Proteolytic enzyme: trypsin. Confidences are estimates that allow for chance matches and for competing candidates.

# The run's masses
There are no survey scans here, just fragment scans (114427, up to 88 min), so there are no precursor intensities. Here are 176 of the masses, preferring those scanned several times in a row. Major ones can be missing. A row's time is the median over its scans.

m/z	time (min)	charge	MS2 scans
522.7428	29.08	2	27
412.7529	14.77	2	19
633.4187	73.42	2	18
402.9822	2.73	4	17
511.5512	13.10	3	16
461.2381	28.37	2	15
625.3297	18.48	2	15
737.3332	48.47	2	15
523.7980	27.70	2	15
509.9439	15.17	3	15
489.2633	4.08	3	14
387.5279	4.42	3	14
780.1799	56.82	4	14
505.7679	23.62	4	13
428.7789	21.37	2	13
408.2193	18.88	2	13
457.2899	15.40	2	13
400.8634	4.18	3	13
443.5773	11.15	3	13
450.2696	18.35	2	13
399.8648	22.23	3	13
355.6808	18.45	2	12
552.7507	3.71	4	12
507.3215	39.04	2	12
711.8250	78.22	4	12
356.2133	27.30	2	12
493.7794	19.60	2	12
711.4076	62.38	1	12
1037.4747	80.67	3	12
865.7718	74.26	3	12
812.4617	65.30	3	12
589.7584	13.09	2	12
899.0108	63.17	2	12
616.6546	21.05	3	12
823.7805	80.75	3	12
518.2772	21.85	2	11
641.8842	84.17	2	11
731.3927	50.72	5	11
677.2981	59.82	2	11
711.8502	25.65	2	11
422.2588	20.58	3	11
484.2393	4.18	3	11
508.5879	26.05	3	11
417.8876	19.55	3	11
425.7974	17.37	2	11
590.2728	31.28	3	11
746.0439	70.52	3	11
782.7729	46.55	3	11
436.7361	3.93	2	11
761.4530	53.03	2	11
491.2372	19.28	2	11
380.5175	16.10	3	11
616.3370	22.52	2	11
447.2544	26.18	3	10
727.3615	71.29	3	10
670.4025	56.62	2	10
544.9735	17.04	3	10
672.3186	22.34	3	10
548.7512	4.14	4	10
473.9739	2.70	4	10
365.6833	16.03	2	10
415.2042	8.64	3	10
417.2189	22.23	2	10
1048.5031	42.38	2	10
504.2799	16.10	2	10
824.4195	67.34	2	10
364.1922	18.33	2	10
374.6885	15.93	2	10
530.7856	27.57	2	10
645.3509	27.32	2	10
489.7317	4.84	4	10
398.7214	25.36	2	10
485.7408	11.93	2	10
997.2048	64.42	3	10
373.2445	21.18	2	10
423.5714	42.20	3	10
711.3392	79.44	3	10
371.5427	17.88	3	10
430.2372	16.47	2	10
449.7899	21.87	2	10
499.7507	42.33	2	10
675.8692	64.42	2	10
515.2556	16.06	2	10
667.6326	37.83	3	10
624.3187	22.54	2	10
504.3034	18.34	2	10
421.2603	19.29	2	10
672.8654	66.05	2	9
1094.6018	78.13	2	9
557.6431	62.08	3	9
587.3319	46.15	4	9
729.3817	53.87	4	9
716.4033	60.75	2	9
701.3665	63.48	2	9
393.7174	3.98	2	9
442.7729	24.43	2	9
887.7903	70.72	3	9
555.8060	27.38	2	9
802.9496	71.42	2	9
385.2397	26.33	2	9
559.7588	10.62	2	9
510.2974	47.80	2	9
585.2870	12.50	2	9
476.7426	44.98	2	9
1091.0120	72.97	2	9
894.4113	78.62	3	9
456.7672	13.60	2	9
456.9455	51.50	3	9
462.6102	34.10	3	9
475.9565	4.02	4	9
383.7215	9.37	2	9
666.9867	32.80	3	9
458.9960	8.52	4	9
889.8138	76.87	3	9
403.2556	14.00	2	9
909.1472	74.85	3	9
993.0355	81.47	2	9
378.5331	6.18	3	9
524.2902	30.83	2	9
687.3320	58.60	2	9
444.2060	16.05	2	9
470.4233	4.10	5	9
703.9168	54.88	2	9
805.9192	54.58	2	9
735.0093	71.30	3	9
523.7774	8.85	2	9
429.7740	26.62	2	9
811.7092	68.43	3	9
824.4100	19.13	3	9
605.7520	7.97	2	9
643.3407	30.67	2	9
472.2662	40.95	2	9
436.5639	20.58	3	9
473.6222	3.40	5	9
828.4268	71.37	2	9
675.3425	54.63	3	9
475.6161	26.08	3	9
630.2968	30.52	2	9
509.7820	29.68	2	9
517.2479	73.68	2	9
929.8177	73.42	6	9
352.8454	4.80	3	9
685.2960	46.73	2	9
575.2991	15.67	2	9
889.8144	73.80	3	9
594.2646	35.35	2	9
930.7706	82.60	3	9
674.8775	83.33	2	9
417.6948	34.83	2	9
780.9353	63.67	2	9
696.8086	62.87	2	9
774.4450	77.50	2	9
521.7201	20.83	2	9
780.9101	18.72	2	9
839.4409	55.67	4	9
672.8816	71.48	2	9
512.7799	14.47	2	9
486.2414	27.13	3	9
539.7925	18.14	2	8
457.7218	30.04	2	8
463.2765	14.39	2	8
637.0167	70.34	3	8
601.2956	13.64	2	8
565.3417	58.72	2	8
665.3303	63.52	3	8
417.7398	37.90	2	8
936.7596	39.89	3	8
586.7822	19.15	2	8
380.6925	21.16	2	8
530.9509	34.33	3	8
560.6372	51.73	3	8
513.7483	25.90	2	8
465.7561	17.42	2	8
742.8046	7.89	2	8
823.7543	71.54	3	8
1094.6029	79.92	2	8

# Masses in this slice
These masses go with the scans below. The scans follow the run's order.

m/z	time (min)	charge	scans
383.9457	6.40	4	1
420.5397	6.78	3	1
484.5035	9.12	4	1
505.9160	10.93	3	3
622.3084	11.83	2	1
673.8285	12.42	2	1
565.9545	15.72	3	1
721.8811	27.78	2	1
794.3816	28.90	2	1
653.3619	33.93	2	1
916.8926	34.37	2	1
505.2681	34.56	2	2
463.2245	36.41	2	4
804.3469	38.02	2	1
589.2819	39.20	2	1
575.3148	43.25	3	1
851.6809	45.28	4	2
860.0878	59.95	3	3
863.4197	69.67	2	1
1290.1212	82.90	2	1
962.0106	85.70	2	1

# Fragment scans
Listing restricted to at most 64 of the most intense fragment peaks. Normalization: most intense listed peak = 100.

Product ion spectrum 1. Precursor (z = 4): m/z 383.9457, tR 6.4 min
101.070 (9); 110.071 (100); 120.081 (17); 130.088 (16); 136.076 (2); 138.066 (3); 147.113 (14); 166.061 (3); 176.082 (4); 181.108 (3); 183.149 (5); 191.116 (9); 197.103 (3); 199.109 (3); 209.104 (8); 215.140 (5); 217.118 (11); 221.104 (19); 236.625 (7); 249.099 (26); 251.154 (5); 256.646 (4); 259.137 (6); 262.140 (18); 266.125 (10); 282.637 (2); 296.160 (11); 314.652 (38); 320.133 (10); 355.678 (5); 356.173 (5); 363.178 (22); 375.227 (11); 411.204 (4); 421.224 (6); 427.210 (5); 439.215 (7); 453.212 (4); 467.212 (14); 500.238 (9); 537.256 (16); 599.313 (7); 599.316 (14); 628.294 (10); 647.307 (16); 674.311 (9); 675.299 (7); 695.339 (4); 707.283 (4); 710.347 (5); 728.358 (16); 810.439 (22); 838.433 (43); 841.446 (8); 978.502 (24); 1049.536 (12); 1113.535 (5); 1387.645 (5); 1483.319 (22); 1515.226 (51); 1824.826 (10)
Possible identities:
1) QHAFAHIESHLDK: 99%
Fragment matches: a1 at 101.070, immonium H at 110.071, immonium F at 120.081, y1-NH3 at 130.088, y1 at 147.113, int. HA-CO at 181.108, int. HA at 209.104, b2-NH3 at 249.099, y4^2 at 256.646, y2 at 262.140, b2 at 266.125, b3-NH3 at 320.133, y6-H2O^2 at 355.678, y6-NH3^2 at 356.173, y3 at 375.227, y7^2 at 421.224, int. HAFA at 427.210, int. SHLD at 453.212, b4-NH3 at 467.212, b5-H2O at 537.256, y5 at 599.316, b6-H2O at 674.311, b6-NH3 at 675.299, y6-H2O at 710.347, y6 at 728.358, y7 at 841.446, y8 at 978.502, y9 at 1049.536

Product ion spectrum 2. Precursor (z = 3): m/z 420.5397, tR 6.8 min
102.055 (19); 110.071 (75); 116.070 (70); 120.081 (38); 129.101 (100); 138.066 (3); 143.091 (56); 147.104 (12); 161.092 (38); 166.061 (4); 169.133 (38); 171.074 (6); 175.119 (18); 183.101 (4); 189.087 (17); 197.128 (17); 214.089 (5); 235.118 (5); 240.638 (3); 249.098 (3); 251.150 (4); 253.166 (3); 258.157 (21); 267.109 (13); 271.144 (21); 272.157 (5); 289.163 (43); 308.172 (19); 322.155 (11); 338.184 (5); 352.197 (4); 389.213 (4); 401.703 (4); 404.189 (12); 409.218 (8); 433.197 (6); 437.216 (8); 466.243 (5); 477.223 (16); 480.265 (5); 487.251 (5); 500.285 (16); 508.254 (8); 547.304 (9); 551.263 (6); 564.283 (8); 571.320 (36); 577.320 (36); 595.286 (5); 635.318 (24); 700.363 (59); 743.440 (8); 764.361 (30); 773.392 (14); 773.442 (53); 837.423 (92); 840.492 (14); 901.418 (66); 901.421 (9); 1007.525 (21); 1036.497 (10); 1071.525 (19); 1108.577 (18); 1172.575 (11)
Possible identities:
1) STGIHEALEM(ox)R: 99%
Fragment matches: immonium E at 102.055, immonium H at 110.071, a2 at 161.092, b2-H2O at 171.074, y1 at 175.119, b2 at 189.087, y2-CH4SO at 258.157, int. GIH at 308.172, y2 at 322.155, int. TGIH at 409.218, int. GIHE at 437.216, y4-CH4SO at 500.285, y4 at 564.283, y5-CH4SO at 571.320, y5 at 635.318, y6-CH4SO at 700.363, y6 at 764.361, y7-CH4SO at 837.423, y7 at 901.418, y9-CH4SO at 1007.525, y9 at 1071.525, y10-CH4SO at 1108.577, y10 at 1172.575

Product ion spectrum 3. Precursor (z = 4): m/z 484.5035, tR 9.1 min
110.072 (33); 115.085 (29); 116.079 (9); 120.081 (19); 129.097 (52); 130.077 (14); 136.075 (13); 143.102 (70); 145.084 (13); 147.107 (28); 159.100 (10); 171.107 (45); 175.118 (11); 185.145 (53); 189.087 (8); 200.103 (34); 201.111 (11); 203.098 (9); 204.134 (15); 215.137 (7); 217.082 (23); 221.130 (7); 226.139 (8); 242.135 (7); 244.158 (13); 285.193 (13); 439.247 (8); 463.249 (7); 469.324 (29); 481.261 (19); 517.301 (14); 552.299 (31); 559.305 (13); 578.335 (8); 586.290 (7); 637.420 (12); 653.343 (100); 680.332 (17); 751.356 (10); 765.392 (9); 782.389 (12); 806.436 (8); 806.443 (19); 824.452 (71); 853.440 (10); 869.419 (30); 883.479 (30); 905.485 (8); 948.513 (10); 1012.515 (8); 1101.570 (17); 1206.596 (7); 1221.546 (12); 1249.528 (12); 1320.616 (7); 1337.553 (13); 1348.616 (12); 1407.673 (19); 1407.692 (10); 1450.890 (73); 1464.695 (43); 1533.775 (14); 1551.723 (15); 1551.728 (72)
Possible identities:
1) VALVSGGGSGHEPAHAGFVGK isolated at M+1: 50%
Fragment matches: immonium H at 110.072, immonium F at 120.081, y2 at 204.134, y3-H2O at 285.193, y6 at 578.335, y9 at 883.479, y10 at 1012.515, y12 at 1206.596, y15 at 1407.673, y16 at 1464.695, y17 at 1551.728

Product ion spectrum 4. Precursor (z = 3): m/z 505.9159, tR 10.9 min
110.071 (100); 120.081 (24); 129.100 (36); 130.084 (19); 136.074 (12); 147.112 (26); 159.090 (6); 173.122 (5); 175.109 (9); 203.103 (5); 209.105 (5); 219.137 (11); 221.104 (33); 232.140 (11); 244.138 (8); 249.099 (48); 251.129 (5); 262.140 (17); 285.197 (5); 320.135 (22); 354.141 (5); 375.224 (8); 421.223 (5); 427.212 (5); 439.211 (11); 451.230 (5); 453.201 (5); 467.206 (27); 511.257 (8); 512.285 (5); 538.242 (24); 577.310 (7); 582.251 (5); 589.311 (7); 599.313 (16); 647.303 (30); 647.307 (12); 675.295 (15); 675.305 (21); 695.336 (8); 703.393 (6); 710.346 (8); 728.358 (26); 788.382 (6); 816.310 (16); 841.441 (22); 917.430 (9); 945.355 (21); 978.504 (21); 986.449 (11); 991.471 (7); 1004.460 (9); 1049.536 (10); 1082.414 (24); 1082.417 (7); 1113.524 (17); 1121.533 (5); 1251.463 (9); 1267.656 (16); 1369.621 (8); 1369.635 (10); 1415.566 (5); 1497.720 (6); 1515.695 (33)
Against scan 1, this peptide measures about 17.03 Da lighter. Shared peaks include scan 1's y2, y3, y5, y6, y7, y7^2, y8 and y9. Moved by the same mass: scan 1's b2 to 249.099.
Possible identities:
1) (pyro)-QHAFAHIESHLDK: 99%
Fragment matches: immonium H at 110.071, immonium F at 120.081, y1-NH3 at 130.084, y1 at 147.112, int. HA at 209.105, a2 at 221.104, b2 at 249.099, y2 at 262.140, b3 at 320.135, int. ESH at 354.141, y3 at 375.224, y7^2 at 421.223, int. HAFA at 427.212, a4 at 439.211, int. AHIE at 451.230, b4 at 467.206, y4 at 512.285, b5 at 538.242, y5 at 599.313, a6 at 647.303, b6 at 675.295, y6-H2O at 710.346, y6 at 728.358, b7 at 788.382, y7 at 841.441, b8 at 917.430, y8 at 978.504, b9-H2O at 986.449, b9 at 1004.460, y9 at 1049.536, y11 at 1267.656, b12 at 1369.635

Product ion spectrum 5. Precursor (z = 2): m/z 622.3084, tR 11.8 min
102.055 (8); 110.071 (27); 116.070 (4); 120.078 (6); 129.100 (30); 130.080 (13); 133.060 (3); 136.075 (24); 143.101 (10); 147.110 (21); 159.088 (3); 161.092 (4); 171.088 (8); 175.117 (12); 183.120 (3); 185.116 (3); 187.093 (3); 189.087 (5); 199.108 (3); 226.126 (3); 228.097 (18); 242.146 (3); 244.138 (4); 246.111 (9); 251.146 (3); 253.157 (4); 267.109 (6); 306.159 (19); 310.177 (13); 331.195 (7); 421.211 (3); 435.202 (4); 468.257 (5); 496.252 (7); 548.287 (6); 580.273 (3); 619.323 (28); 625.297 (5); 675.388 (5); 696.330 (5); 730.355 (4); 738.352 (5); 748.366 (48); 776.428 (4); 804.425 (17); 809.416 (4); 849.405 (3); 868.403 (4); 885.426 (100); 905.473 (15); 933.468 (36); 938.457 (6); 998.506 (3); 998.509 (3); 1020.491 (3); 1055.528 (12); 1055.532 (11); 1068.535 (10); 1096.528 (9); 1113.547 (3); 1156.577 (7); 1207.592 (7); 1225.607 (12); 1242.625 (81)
Relative to scan 2, the neutral mass is about 16.00 Da lighter. Shared peaks include scan 2's b2 and y1. Shifted by that mass: scan 2's y2 to 306.159, y4 to 548.287, y5 to 619.323, y6 to 748.366, y7 to 885.426.
Possible identities:
1) STGIHEALEMR: 99%
Fragment matches: immonium E at 102.055, immonium H at 110.071, a2 at 161.092, y1 at 175.117, b2 at 189.087, b3-H2O at 228.097, b3 at 246.111, int. HE at 267.109, y2 at 306.159, y3 at 435.202, a5 at 468.257, b5 at 496.252, y4 at 548.287, y5 at 619.323, b6 at 625.297, b7 at 696.330, y6-H2O at 730.355, y6 at 748.366, b8 at 809.416, y7-NH3 at 868.403, y7 at 885.426, b9 at 938.457, y8 at 998.509, y9 at 1055.528, y10 at 1156.577

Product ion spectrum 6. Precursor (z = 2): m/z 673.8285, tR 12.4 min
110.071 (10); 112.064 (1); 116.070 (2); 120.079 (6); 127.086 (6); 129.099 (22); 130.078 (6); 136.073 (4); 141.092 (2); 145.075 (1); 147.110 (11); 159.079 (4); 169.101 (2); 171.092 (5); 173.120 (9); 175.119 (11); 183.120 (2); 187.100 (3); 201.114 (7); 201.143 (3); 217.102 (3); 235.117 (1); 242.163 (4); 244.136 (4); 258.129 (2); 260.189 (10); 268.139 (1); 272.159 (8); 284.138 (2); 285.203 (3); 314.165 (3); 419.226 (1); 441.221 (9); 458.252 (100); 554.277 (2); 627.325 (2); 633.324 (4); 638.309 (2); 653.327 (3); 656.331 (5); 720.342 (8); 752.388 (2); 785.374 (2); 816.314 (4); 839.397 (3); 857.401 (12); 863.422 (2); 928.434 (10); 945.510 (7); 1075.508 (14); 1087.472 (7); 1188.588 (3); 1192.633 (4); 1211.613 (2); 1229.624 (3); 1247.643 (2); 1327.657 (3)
Possible identities:
1) SAIFAHSEEDLK: 90%
Fragment matches: immonium H at 110.071, immonium F at 120.079, y1 at 147.110, b2 at 159.079, b3 at 272.159, b6^2 at 314.165, b4 at 419.226, b6 at 627.325, y6 at 720.342, y7-H2O at 839.397, y7 at 857.401, y8 at 928.434, y9 at 1075.508, b10 at 1087.472, y10 at 1188.588

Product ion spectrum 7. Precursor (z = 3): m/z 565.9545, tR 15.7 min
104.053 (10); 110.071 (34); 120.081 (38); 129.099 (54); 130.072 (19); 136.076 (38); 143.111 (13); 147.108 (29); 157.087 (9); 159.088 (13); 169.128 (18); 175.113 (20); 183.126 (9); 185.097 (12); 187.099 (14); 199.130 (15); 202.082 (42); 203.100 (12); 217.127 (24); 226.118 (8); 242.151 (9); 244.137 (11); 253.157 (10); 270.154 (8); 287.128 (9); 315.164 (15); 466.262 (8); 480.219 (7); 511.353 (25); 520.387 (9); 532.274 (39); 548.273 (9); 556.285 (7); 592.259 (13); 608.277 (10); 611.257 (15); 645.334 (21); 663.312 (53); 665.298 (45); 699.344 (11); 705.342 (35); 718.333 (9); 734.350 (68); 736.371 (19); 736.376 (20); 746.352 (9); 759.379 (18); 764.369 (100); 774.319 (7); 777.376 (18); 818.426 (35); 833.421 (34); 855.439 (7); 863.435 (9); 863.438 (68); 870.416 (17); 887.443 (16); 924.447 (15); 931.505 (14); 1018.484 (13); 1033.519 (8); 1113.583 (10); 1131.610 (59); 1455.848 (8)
Possible identities:
1) VGGHEGAGVVVAMGDNVK: 90%
Fragment matches: immonium M at 104.053, immonium H at 110.071, b5 at 480.219, y5 at 532.274, b7 at 608.277, y6 at 663.312, b8 at 665.298, y7 at 734.350, a9 at 736.376, b9-H2O at 746.352, b9 at 764.369, y8 at 833.421, b10 at 863.438

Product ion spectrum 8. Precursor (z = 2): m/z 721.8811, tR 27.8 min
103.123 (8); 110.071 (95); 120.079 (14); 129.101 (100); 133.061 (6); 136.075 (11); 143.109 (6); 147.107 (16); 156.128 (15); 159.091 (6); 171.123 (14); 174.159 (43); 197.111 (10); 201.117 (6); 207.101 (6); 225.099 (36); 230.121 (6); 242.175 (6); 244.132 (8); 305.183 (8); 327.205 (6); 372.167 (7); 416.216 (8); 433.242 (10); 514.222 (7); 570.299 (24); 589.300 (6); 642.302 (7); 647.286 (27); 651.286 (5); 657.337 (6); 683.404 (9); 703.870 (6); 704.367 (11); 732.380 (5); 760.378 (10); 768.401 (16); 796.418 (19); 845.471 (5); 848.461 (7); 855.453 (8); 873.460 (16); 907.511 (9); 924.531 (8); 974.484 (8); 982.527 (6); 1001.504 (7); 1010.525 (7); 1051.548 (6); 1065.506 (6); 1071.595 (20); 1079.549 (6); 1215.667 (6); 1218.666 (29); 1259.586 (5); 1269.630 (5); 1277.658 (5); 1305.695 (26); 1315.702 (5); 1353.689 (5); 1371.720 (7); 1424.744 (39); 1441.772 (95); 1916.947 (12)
Possible identities:
1) HSFFQLIHQGTK: 50%
2) HSFFQLLHQGTK: 50%
Mass alone cannot separate the I and L versions.
Fragment matches for the first candidate: immonium H at 110.071, immonium F at 120.079, y1-H2O at 129.101, b2 at 225.099, y3 at 305.183, b3 at 372.167, y4-NH3 at 416.216, y4 at 433.242, y5 at 570.299, b10-H2O^2 at 589.300, b5 at 647.286, a6 at 732.380, b6 at 760.378, a7 at 845.471, b7-H2O at 855.453, b7 at 873.460, y8-NH3 at 907.511, y8 at 924.531, a8 at 982.527, b8 at 1010.525, y9 at 1071.595, y10 at 1218.666, y11 at 1305.695

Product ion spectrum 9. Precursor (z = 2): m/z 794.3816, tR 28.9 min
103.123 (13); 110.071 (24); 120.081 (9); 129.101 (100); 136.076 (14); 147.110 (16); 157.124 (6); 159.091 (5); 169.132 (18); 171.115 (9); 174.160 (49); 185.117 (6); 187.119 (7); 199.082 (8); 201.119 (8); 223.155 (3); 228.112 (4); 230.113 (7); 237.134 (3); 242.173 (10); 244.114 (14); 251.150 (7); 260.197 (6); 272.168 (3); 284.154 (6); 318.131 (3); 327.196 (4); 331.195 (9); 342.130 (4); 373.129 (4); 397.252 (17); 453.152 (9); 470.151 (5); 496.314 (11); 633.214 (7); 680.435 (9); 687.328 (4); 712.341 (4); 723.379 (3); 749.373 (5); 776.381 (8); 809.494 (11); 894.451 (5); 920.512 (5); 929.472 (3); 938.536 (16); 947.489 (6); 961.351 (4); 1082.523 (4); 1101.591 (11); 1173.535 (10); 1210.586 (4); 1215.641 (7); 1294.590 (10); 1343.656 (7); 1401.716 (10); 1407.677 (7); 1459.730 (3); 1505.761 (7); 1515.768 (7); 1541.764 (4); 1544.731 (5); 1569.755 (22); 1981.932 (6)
Possible identities:
1) QDENYEEAIVHLK: 90%
Fragment matches: immonium H at 110.071, y1-H2O at 129.101, immonium Y at 136.076, y1 at 147.110, y2 at 260.197, b3 at 373.129, y3 at 397.252, b4-NH3 at 470.151, y4 at 496.314, b5-NH3 at 633.214, y6 at 680.435, b12-H2O^2 at 712.341, y7 at 809.494, y8-H2O at 920.512, y8 at 938.536, b8-H2O at 961.351, y9 at 1101.591, y10 at 1215.641, y12 at 1459.730

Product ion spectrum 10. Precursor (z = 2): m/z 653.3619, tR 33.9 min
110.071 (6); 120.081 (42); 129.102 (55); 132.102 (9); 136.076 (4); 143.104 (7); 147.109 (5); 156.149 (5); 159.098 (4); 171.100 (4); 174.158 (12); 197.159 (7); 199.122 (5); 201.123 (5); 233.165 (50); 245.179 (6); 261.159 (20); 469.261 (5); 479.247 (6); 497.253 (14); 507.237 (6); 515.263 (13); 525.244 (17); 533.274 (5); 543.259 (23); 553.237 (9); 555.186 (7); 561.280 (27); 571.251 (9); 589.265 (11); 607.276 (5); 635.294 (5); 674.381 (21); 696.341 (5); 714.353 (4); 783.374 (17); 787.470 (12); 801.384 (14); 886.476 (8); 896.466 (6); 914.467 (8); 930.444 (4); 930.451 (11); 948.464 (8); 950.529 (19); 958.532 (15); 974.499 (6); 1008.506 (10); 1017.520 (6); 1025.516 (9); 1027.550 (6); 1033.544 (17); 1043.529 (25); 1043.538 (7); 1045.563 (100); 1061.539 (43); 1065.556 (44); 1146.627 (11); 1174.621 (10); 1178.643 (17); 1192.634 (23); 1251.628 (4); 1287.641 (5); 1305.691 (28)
Possible identities:
1) IFSGNRPTTSIL: 99%
Fragment matches: immonium F at 120.081, y1 at 132.102, a2 at 233.165, b2 at 261.159, b9-NH3^2 at 479.247, y7 at 787.470, y9 at 958.532, b9 at 974.499, y10-H2O at 1027.550, a10 at 1033.544, b10-H2O at 1043.529, y10 at 1045.563, b10 at 1061.539, a11 at 1146.627, b11 at 1174.621, y11 at 1192.634

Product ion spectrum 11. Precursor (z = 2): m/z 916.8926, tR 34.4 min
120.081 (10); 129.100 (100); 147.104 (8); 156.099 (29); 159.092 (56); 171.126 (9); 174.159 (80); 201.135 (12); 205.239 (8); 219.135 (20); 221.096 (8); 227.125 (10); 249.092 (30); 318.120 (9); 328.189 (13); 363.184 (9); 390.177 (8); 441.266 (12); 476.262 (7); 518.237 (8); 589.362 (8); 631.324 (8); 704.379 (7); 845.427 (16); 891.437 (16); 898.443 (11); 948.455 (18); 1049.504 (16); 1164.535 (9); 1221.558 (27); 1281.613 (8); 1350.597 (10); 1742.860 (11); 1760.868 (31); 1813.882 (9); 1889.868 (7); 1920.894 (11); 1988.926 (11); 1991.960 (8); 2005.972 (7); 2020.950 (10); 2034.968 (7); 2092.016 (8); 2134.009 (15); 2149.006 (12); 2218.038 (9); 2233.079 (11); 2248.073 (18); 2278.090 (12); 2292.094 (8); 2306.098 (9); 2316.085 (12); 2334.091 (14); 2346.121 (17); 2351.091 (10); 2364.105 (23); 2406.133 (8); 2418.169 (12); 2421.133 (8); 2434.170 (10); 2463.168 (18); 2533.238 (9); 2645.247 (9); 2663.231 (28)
Possible identities:
1) M(ox)TSFEGDTGPYLQYAH: 99%
Fragment matches: immonium F at 120.081, a2 at 221.096, b2 at 249.092, y3 at 390.177, y4 at 518.237, y5 at 631.324, y7 at 891.437, y8 at 948.455, y9 at 1049.504, y10 at 1164.535, y11 at 1221.558, y12 at 1350.597

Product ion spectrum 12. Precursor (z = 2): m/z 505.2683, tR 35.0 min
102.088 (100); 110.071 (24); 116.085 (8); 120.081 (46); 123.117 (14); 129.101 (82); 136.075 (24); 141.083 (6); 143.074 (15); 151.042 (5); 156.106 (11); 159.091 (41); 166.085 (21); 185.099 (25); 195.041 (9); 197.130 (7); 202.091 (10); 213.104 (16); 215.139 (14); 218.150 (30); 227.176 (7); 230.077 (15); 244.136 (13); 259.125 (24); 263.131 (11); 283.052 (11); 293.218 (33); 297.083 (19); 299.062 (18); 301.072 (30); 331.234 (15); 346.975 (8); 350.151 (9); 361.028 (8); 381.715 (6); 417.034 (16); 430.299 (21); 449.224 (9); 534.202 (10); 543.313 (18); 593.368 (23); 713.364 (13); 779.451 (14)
Possible identities:
1) DNWYVIAK isolated at M+1: 90%
Fragment matches: y1-H2O at 129.101, immonium Y at 136.075, immonium W at 159.091, y2 at 218.150, b2 at 230.077, y3 at 331.234, y6-NH3^2 at 381.715, y4 at 430.299, y5 at 593.368, y6 at 779.451

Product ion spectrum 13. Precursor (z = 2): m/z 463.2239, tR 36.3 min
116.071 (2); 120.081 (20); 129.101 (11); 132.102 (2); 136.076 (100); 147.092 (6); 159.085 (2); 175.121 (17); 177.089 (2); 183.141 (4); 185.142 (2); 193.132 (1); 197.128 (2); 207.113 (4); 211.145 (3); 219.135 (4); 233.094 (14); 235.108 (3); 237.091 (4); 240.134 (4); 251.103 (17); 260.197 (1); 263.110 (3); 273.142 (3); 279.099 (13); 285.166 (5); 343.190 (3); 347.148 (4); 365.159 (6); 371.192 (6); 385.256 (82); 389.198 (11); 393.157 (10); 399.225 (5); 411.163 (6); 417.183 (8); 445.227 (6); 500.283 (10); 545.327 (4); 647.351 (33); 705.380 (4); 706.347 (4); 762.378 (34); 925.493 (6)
Possible identities:
1) YDFDPLR: 99%
Fragment matches: immonium F at 120.081, immonium Y at 136.076, y1 at 175.121, int. PL at 211.145, a2 at 251.103, b2 at 279.099, y3 at 385.256, y4 at 500.283, y5 at 647.351, y6 at 762.378

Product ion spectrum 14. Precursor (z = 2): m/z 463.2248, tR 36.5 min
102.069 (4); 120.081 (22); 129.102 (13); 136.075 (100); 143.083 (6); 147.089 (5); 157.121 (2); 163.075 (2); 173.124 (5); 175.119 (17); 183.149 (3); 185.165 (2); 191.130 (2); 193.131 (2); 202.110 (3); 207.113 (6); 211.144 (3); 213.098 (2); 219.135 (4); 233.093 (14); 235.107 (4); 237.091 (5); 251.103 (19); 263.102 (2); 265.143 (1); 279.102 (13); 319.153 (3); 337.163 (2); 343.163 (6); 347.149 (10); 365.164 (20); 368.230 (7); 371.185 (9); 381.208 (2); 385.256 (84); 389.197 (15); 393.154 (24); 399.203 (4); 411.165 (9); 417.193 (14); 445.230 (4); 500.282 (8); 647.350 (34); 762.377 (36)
The same precursor as scan 13 and at about the same time. Shared peaks include that scan's y1, y3, y4, y5 and y6.
Possible identities:
1) YDFDPLR: 99%
Fragment matches: immonium F at 120.081, immonium Y at 136.075, y1 at 175.119, int. PL-CO at 183.149, int. PL at 211.144, int. DF-CO at 235.107, a2 at 251.103, int. DF at 263.102, y3-NH3 at 368.230, y3 at 385.256, y4 at 500.282, y5 at 647.350, y6 at 762.377

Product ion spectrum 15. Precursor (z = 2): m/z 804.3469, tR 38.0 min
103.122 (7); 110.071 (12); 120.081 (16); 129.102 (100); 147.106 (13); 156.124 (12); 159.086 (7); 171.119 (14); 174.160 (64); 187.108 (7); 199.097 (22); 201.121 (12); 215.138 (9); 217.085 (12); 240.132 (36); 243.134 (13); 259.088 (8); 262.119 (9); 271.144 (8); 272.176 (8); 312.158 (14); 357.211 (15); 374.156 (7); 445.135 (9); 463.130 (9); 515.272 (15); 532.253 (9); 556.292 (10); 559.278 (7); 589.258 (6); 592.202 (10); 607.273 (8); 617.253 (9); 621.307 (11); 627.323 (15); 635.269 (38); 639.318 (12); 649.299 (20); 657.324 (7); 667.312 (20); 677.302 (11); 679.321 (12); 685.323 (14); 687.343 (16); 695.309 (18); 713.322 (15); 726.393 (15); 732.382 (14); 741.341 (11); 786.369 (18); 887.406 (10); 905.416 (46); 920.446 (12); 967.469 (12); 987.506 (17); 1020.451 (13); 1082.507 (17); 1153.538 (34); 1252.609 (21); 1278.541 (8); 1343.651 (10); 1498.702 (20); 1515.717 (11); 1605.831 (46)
Possible identities:
1) ESLEEDPEFFQHT: 90%
Fragment matches: immonium H at 110.071, immonium F at 120.081, b2 at 217.085, b3-H2O at 312.158, y4 at 532.253, y5 at 679.321, y7-H2O at 887.406, y7 at 905.416, y8 at 1020.451, y10 at 1278.541

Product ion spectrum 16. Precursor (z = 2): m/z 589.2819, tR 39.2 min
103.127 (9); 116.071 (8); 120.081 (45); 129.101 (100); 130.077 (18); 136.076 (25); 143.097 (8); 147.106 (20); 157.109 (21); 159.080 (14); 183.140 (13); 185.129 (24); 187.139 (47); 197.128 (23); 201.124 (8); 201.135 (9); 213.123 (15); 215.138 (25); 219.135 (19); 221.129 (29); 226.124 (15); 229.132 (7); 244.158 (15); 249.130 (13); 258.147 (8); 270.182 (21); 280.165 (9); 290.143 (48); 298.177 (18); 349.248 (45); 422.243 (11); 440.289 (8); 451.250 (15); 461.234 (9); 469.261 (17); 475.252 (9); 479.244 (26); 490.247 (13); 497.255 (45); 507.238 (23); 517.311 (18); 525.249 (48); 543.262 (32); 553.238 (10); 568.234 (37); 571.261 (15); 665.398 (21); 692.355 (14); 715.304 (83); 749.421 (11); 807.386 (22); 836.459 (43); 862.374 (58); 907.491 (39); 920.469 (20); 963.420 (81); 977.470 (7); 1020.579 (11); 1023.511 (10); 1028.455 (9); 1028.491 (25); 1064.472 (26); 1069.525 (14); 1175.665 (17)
Possible identities:
1) LTTFFYDDR: 99%
Fragment matches: immonium F at 120.081, immonium Y at 136.076, y1-H2O at 157.109, b2-H2O at 197.128, b2 at 215.138, y2 at 290.143, b3-H2O at 298.177, y4 at 568.234, y5 at 715.304, y6 at 862.374, y7 at 963.420, y8 at 1064.472

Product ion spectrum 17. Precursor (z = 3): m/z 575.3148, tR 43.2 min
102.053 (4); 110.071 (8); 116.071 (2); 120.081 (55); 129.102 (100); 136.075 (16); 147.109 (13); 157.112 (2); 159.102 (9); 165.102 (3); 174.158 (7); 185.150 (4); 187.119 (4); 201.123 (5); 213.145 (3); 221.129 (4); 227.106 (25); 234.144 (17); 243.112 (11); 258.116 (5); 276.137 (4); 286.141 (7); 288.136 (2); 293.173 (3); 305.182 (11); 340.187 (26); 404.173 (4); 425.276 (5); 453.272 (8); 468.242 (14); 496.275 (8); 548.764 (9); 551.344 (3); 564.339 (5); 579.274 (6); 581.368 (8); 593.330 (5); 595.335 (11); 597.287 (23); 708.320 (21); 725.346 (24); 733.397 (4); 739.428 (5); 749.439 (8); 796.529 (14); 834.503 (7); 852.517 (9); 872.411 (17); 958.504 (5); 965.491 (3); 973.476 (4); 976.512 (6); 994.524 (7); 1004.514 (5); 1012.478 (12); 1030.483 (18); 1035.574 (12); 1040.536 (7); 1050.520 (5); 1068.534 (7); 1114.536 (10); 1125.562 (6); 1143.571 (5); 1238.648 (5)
Possible identities:
1) LKPELLGTFQEYASK: 99%
Fragment matches: immonium E at 102.053, immonium F at 120.081, y1-H2O at 129.102, immonium Y at 136.075, y2 at 234.144, y3 at 305.182, int. PEL at 340.187, int. PELL at 453.272, y4 at 468.242, b5-NH3 at 564.339, y5-H2O at 579.274, b5 at 581.368, y5 at 597.287, y6-NH3 at 708.320, y6 at 725.346, b8-H2O at 834.503, b8 at 852.517, y7 at 872.411, y9-H2O at 1012.478, y9 at 1030.483, y10-H2O at 1125.562, y10 at 1143.571, y11-H2O at 1238.648

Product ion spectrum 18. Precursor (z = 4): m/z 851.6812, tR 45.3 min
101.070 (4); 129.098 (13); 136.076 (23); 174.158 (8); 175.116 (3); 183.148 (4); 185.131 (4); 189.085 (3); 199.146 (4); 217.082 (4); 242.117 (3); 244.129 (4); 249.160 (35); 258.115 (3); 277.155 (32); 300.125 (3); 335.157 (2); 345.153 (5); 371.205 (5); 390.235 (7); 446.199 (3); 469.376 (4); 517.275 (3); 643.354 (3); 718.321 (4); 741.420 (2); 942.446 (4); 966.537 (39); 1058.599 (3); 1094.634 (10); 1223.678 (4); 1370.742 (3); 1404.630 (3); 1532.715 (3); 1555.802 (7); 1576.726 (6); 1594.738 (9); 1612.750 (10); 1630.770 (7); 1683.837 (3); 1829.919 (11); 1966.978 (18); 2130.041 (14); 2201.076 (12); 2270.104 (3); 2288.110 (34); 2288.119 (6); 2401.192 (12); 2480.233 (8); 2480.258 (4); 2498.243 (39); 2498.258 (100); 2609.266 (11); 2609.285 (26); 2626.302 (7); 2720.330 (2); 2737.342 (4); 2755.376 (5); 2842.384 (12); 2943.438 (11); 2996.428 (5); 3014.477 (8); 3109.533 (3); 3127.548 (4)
Possible identities:
1) YLIATSEQPISAYHSGEWFEKPQEQLPVR: 99%
Fragment matches: immonium Q at 101.070, immonium Y at 136.076, int. TS at 189.085, int. SE at 217.082, a2 at 249.160, b2 at 277.155, b3 at 390.235, y6 at 741.420, y8 at 966.537, y9 at 1094.634, y10 at 1223.678, y11 at 1370.742, y15 at 1829.919, y16 at 1966.978, y17 at 2130.041, y18 at 2201.076, y19-H2O at 2270.104, y19 at 2288.110, y20 at 2401.192, y21-H2O at 2480.233, y21 at 2498.243, y22-NH3 at 2609.285, y22 at 2626.302, y23-H2O at 2737.342, y24 at 2842.384, y25 at 2943.438, y26-H2O at 2996.428, y26 at 3014.477, y27-H2O at 3109.533, y27 at 3127.548

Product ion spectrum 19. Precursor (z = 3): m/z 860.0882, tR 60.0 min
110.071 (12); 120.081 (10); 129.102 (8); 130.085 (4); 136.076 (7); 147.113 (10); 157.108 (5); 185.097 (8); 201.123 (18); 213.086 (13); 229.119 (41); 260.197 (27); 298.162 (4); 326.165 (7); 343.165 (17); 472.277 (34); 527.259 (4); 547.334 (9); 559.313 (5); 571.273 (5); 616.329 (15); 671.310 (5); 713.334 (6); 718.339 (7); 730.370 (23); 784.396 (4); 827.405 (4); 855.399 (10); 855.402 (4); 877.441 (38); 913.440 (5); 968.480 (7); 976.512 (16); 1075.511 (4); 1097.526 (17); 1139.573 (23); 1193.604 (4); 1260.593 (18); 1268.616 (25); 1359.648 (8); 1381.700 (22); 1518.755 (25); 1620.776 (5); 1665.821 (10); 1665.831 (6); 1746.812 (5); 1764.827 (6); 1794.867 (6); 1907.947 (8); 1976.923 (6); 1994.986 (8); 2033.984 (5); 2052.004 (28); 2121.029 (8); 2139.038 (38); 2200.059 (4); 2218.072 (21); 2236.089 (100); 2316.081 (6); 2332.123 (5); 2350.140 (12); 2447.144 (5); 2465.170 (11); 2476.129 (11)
Possible identities:
1) LDNPSGSLEFHLEYVFNGSPDIK: 99%
Fragment matches: immonium H at 110.071, immonium F at 120.081, y1-H2O at 129.102, y1-NH3 at 130.085, immonium Y at 136.076, y1 at 147.113, a2 at 201.123, int. PD at 213.086, b2 at 229.119, y2 at 260.197, b3 at 343.165, y4 at 472.277, int. LEFH at 527.259, y5 at 559.313, int. PSGSLE at 571.273, y6 at 616.329, y7 at 730.370, y8 at 877.441, y9 at 976.512, y10 at 1139.573, y11 at 1268.616, y12 at 1381.700, y13 at 1518.755, y14 at 1665.831, y15 at 1794.867, y16 at 1907.947, y17 at 1994.986, y18-H2O at 2033.984, y18 at 2052.004, y19-H2O at 2121.029, y19 at 2139.038, y20-H2O at 2218.072, y20 at 2236.089, y21-H2O at 2332.123, y21 at 2350.140, y22-H2O at 2447.144, y22 at 2465.170

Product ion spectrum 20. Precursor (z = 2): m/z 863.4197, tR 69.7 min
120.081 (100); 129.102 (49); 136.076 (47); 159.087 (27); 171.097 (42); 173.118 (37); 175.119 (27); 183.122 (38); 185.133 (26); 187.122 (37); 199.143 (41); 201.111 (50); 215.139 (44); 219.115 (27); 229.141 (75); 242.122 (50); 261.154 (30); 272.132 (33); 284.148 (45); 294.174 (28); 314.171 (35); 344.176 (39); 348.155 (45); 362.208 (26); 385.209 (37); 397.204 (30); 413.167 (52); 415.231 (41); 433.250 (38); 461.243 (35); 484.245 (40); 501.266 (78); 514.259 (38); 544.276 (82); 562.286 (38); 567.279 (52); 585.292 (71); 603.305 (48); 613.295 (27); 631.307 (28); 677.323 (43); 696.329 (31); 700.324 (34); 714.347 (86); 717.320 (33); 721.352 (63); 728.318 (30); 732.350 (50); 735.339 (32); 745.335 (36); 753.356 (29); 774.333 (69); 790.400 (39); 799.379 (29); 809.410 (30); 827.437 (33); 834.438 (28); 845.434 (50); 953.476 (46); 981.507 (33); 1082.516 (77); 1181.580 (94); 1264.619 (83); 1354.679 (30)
Possible identities:
1) DDISIVEYLTSEANR isolated at M+1: 90%
Fragment matches: immonium Y at 136.076, y1 at 175.119, y2-NH3 at 272.132, b4-H2O at 413.167, y6 at 677.323, y7 at 790.400, y8 at 953.476, y9 at 1082.516, y10 at 1181.580

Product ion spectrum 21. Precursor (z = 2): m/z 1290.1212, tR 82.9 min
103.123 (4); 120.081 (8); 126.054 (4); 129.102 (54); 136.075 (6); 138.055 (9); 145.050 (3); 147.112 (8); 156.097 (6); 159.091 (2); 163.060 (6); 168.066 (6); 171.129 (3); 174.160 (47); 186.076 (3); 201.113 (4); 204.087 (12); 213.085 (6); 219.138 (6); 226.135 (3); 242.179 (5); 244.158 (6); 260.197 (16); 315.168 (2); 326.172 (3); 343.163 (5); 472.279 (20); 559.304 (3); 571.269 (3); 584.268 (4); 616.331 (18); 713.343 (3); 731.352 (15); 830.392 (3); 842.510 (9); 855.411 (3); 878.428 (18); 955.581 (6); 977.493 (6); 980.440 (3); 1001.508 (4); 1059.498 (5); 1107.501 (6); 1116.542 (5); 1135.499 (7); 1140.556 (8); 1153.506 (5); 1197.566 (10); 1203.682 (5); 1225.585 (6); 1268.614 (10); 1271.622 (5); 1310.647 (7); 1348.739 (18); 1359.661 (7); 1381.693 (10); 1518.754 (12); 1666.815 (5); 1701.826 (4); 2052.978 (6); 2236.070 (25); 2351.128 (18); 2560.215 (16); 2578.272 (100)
Relative to scan 19, the neutral mass is about 0.99 Da heavier. Recurring here: scan 19's b3, y1, y2, y4, y5 and y6. Moved by the same mass: scan 19's y7 to 731.352, y8 to 878.428, y9 to 977.493, y10 to 1140.556, y14 to 1666.815.
Possible identities:
1) LDNPSGSLEFHLEYVFN(deam)GSPDIK: 99%
Fragment matches: immonium F at 120.081, y1-H2O at 129.102, immonium Y at 136.075, y1 at 147.112, y2 at 260.197, a3 at 315.168, int. PDI at 326.172, b3 at 343.163, y4 at 472.279, y5 at 559.304, int. PSGSLE at 571.269, b6 at 584.268, y6 at 616.331, y7-H2O at 713.343, y7 at 731.352, y8 at 878.428, y9 at 977.493, y10 at 1140.556, b11 at 1197.566, b12 at 1310.647, y14 at 1666.815, b15 at 1701.826, y18 at 2052.978, y21 at 2351.128

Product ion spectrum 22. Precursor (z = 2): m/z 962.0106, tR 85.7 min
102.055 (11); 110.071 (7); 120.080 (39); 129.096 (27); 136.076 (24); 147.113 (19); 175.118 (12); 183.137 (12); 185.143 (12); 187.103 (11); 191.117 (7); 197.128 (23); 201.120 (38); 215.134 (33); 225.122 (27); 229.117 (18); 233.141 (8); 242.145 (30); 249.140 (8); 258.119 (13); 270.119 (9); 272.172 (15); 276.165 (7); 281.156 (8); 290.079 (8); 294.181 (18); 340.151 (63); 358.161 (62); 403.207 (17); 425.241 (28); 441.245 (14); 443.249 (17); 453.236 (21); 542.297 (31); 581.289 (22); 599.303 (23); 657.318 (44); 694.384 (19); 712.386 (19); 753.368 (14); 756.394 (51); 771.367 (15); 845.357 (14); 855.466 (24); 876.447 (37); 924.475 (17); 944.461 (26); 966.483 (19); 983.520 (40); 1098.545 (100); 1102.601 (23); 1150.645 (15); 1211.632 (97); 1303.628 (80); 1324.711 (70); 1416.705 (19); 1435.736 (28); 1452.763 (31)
Possible identities:
1) ELDIQLLDQVVDTFFK: 99%
Fragment matches: a1 at 102.055, immonium F at 120.080, y1 at 147.113, b2-H2O at 225.122, int. LD at 229.117, y2 at 294.181, b3-H2O at 340.151, b3 at 358.161, y3 at 441.245, b4-H2O at 453.236, y4 at 542.297, b5-H2O at 581.289, b5 at 599.303, y5 at 657.318, b6-H2O at 694.384, b6 at 712.386, y6 at 756.394, y7 at 855.466, y8-NH3 at 966.483, y8 at 983.520, y9 at 1098.545, y10 at 1211.632, y11 at 1324.711, y12-NH3 at 1435.736, y12 at 1452.763

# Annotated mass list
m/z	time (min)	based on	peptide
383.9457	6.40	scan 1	QHAFAHIESHLDK
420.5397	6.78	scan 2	STGIHEALEM(ox)R
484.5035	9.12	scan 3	VALVSGGGSGHEPAHAGFVGK isolated at M+1 (uncertain)
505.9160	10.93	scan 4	(pyro)-QHAFAHIESHLDK
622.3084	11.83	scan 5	STGIHEALEMR
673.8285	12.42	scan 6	SAIFAHSEEDLK
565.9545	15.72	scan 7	VGGHEGAGVVVAMGDNVK
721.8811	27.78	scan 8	HSFFQLIHQGTK (I or L uncertain)
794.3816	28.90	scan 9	QDENYEEAIVHLK
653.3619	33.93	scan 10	IFSGNRPTTSIL
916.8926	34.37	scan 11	M(ox)TSFEGDTGPYLQYAH
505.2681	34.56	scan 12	DNWYVIAK isolated at M+1
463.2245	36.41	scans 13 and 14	YDFDPLR
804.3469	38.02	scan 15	ESLEEDPEFFQHT
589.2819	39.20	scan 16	LTTFFYDDR
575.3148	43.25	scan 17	LKPELLGTFQEYASK
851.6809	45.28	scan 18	YLIATSEQPISAYHSGEWFEKPQEQLPVR
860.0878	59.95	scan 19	LDNPSGSLEFHLEYVFNGSPDIK
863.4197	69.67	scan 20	DDISIVEYLTSEANR isolated at M+1
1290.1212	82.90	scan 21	LDNPSGSLEFHLEYVFN(deam)GSPDIK
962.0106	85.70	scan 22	ELDIQLLDQVVDTFFK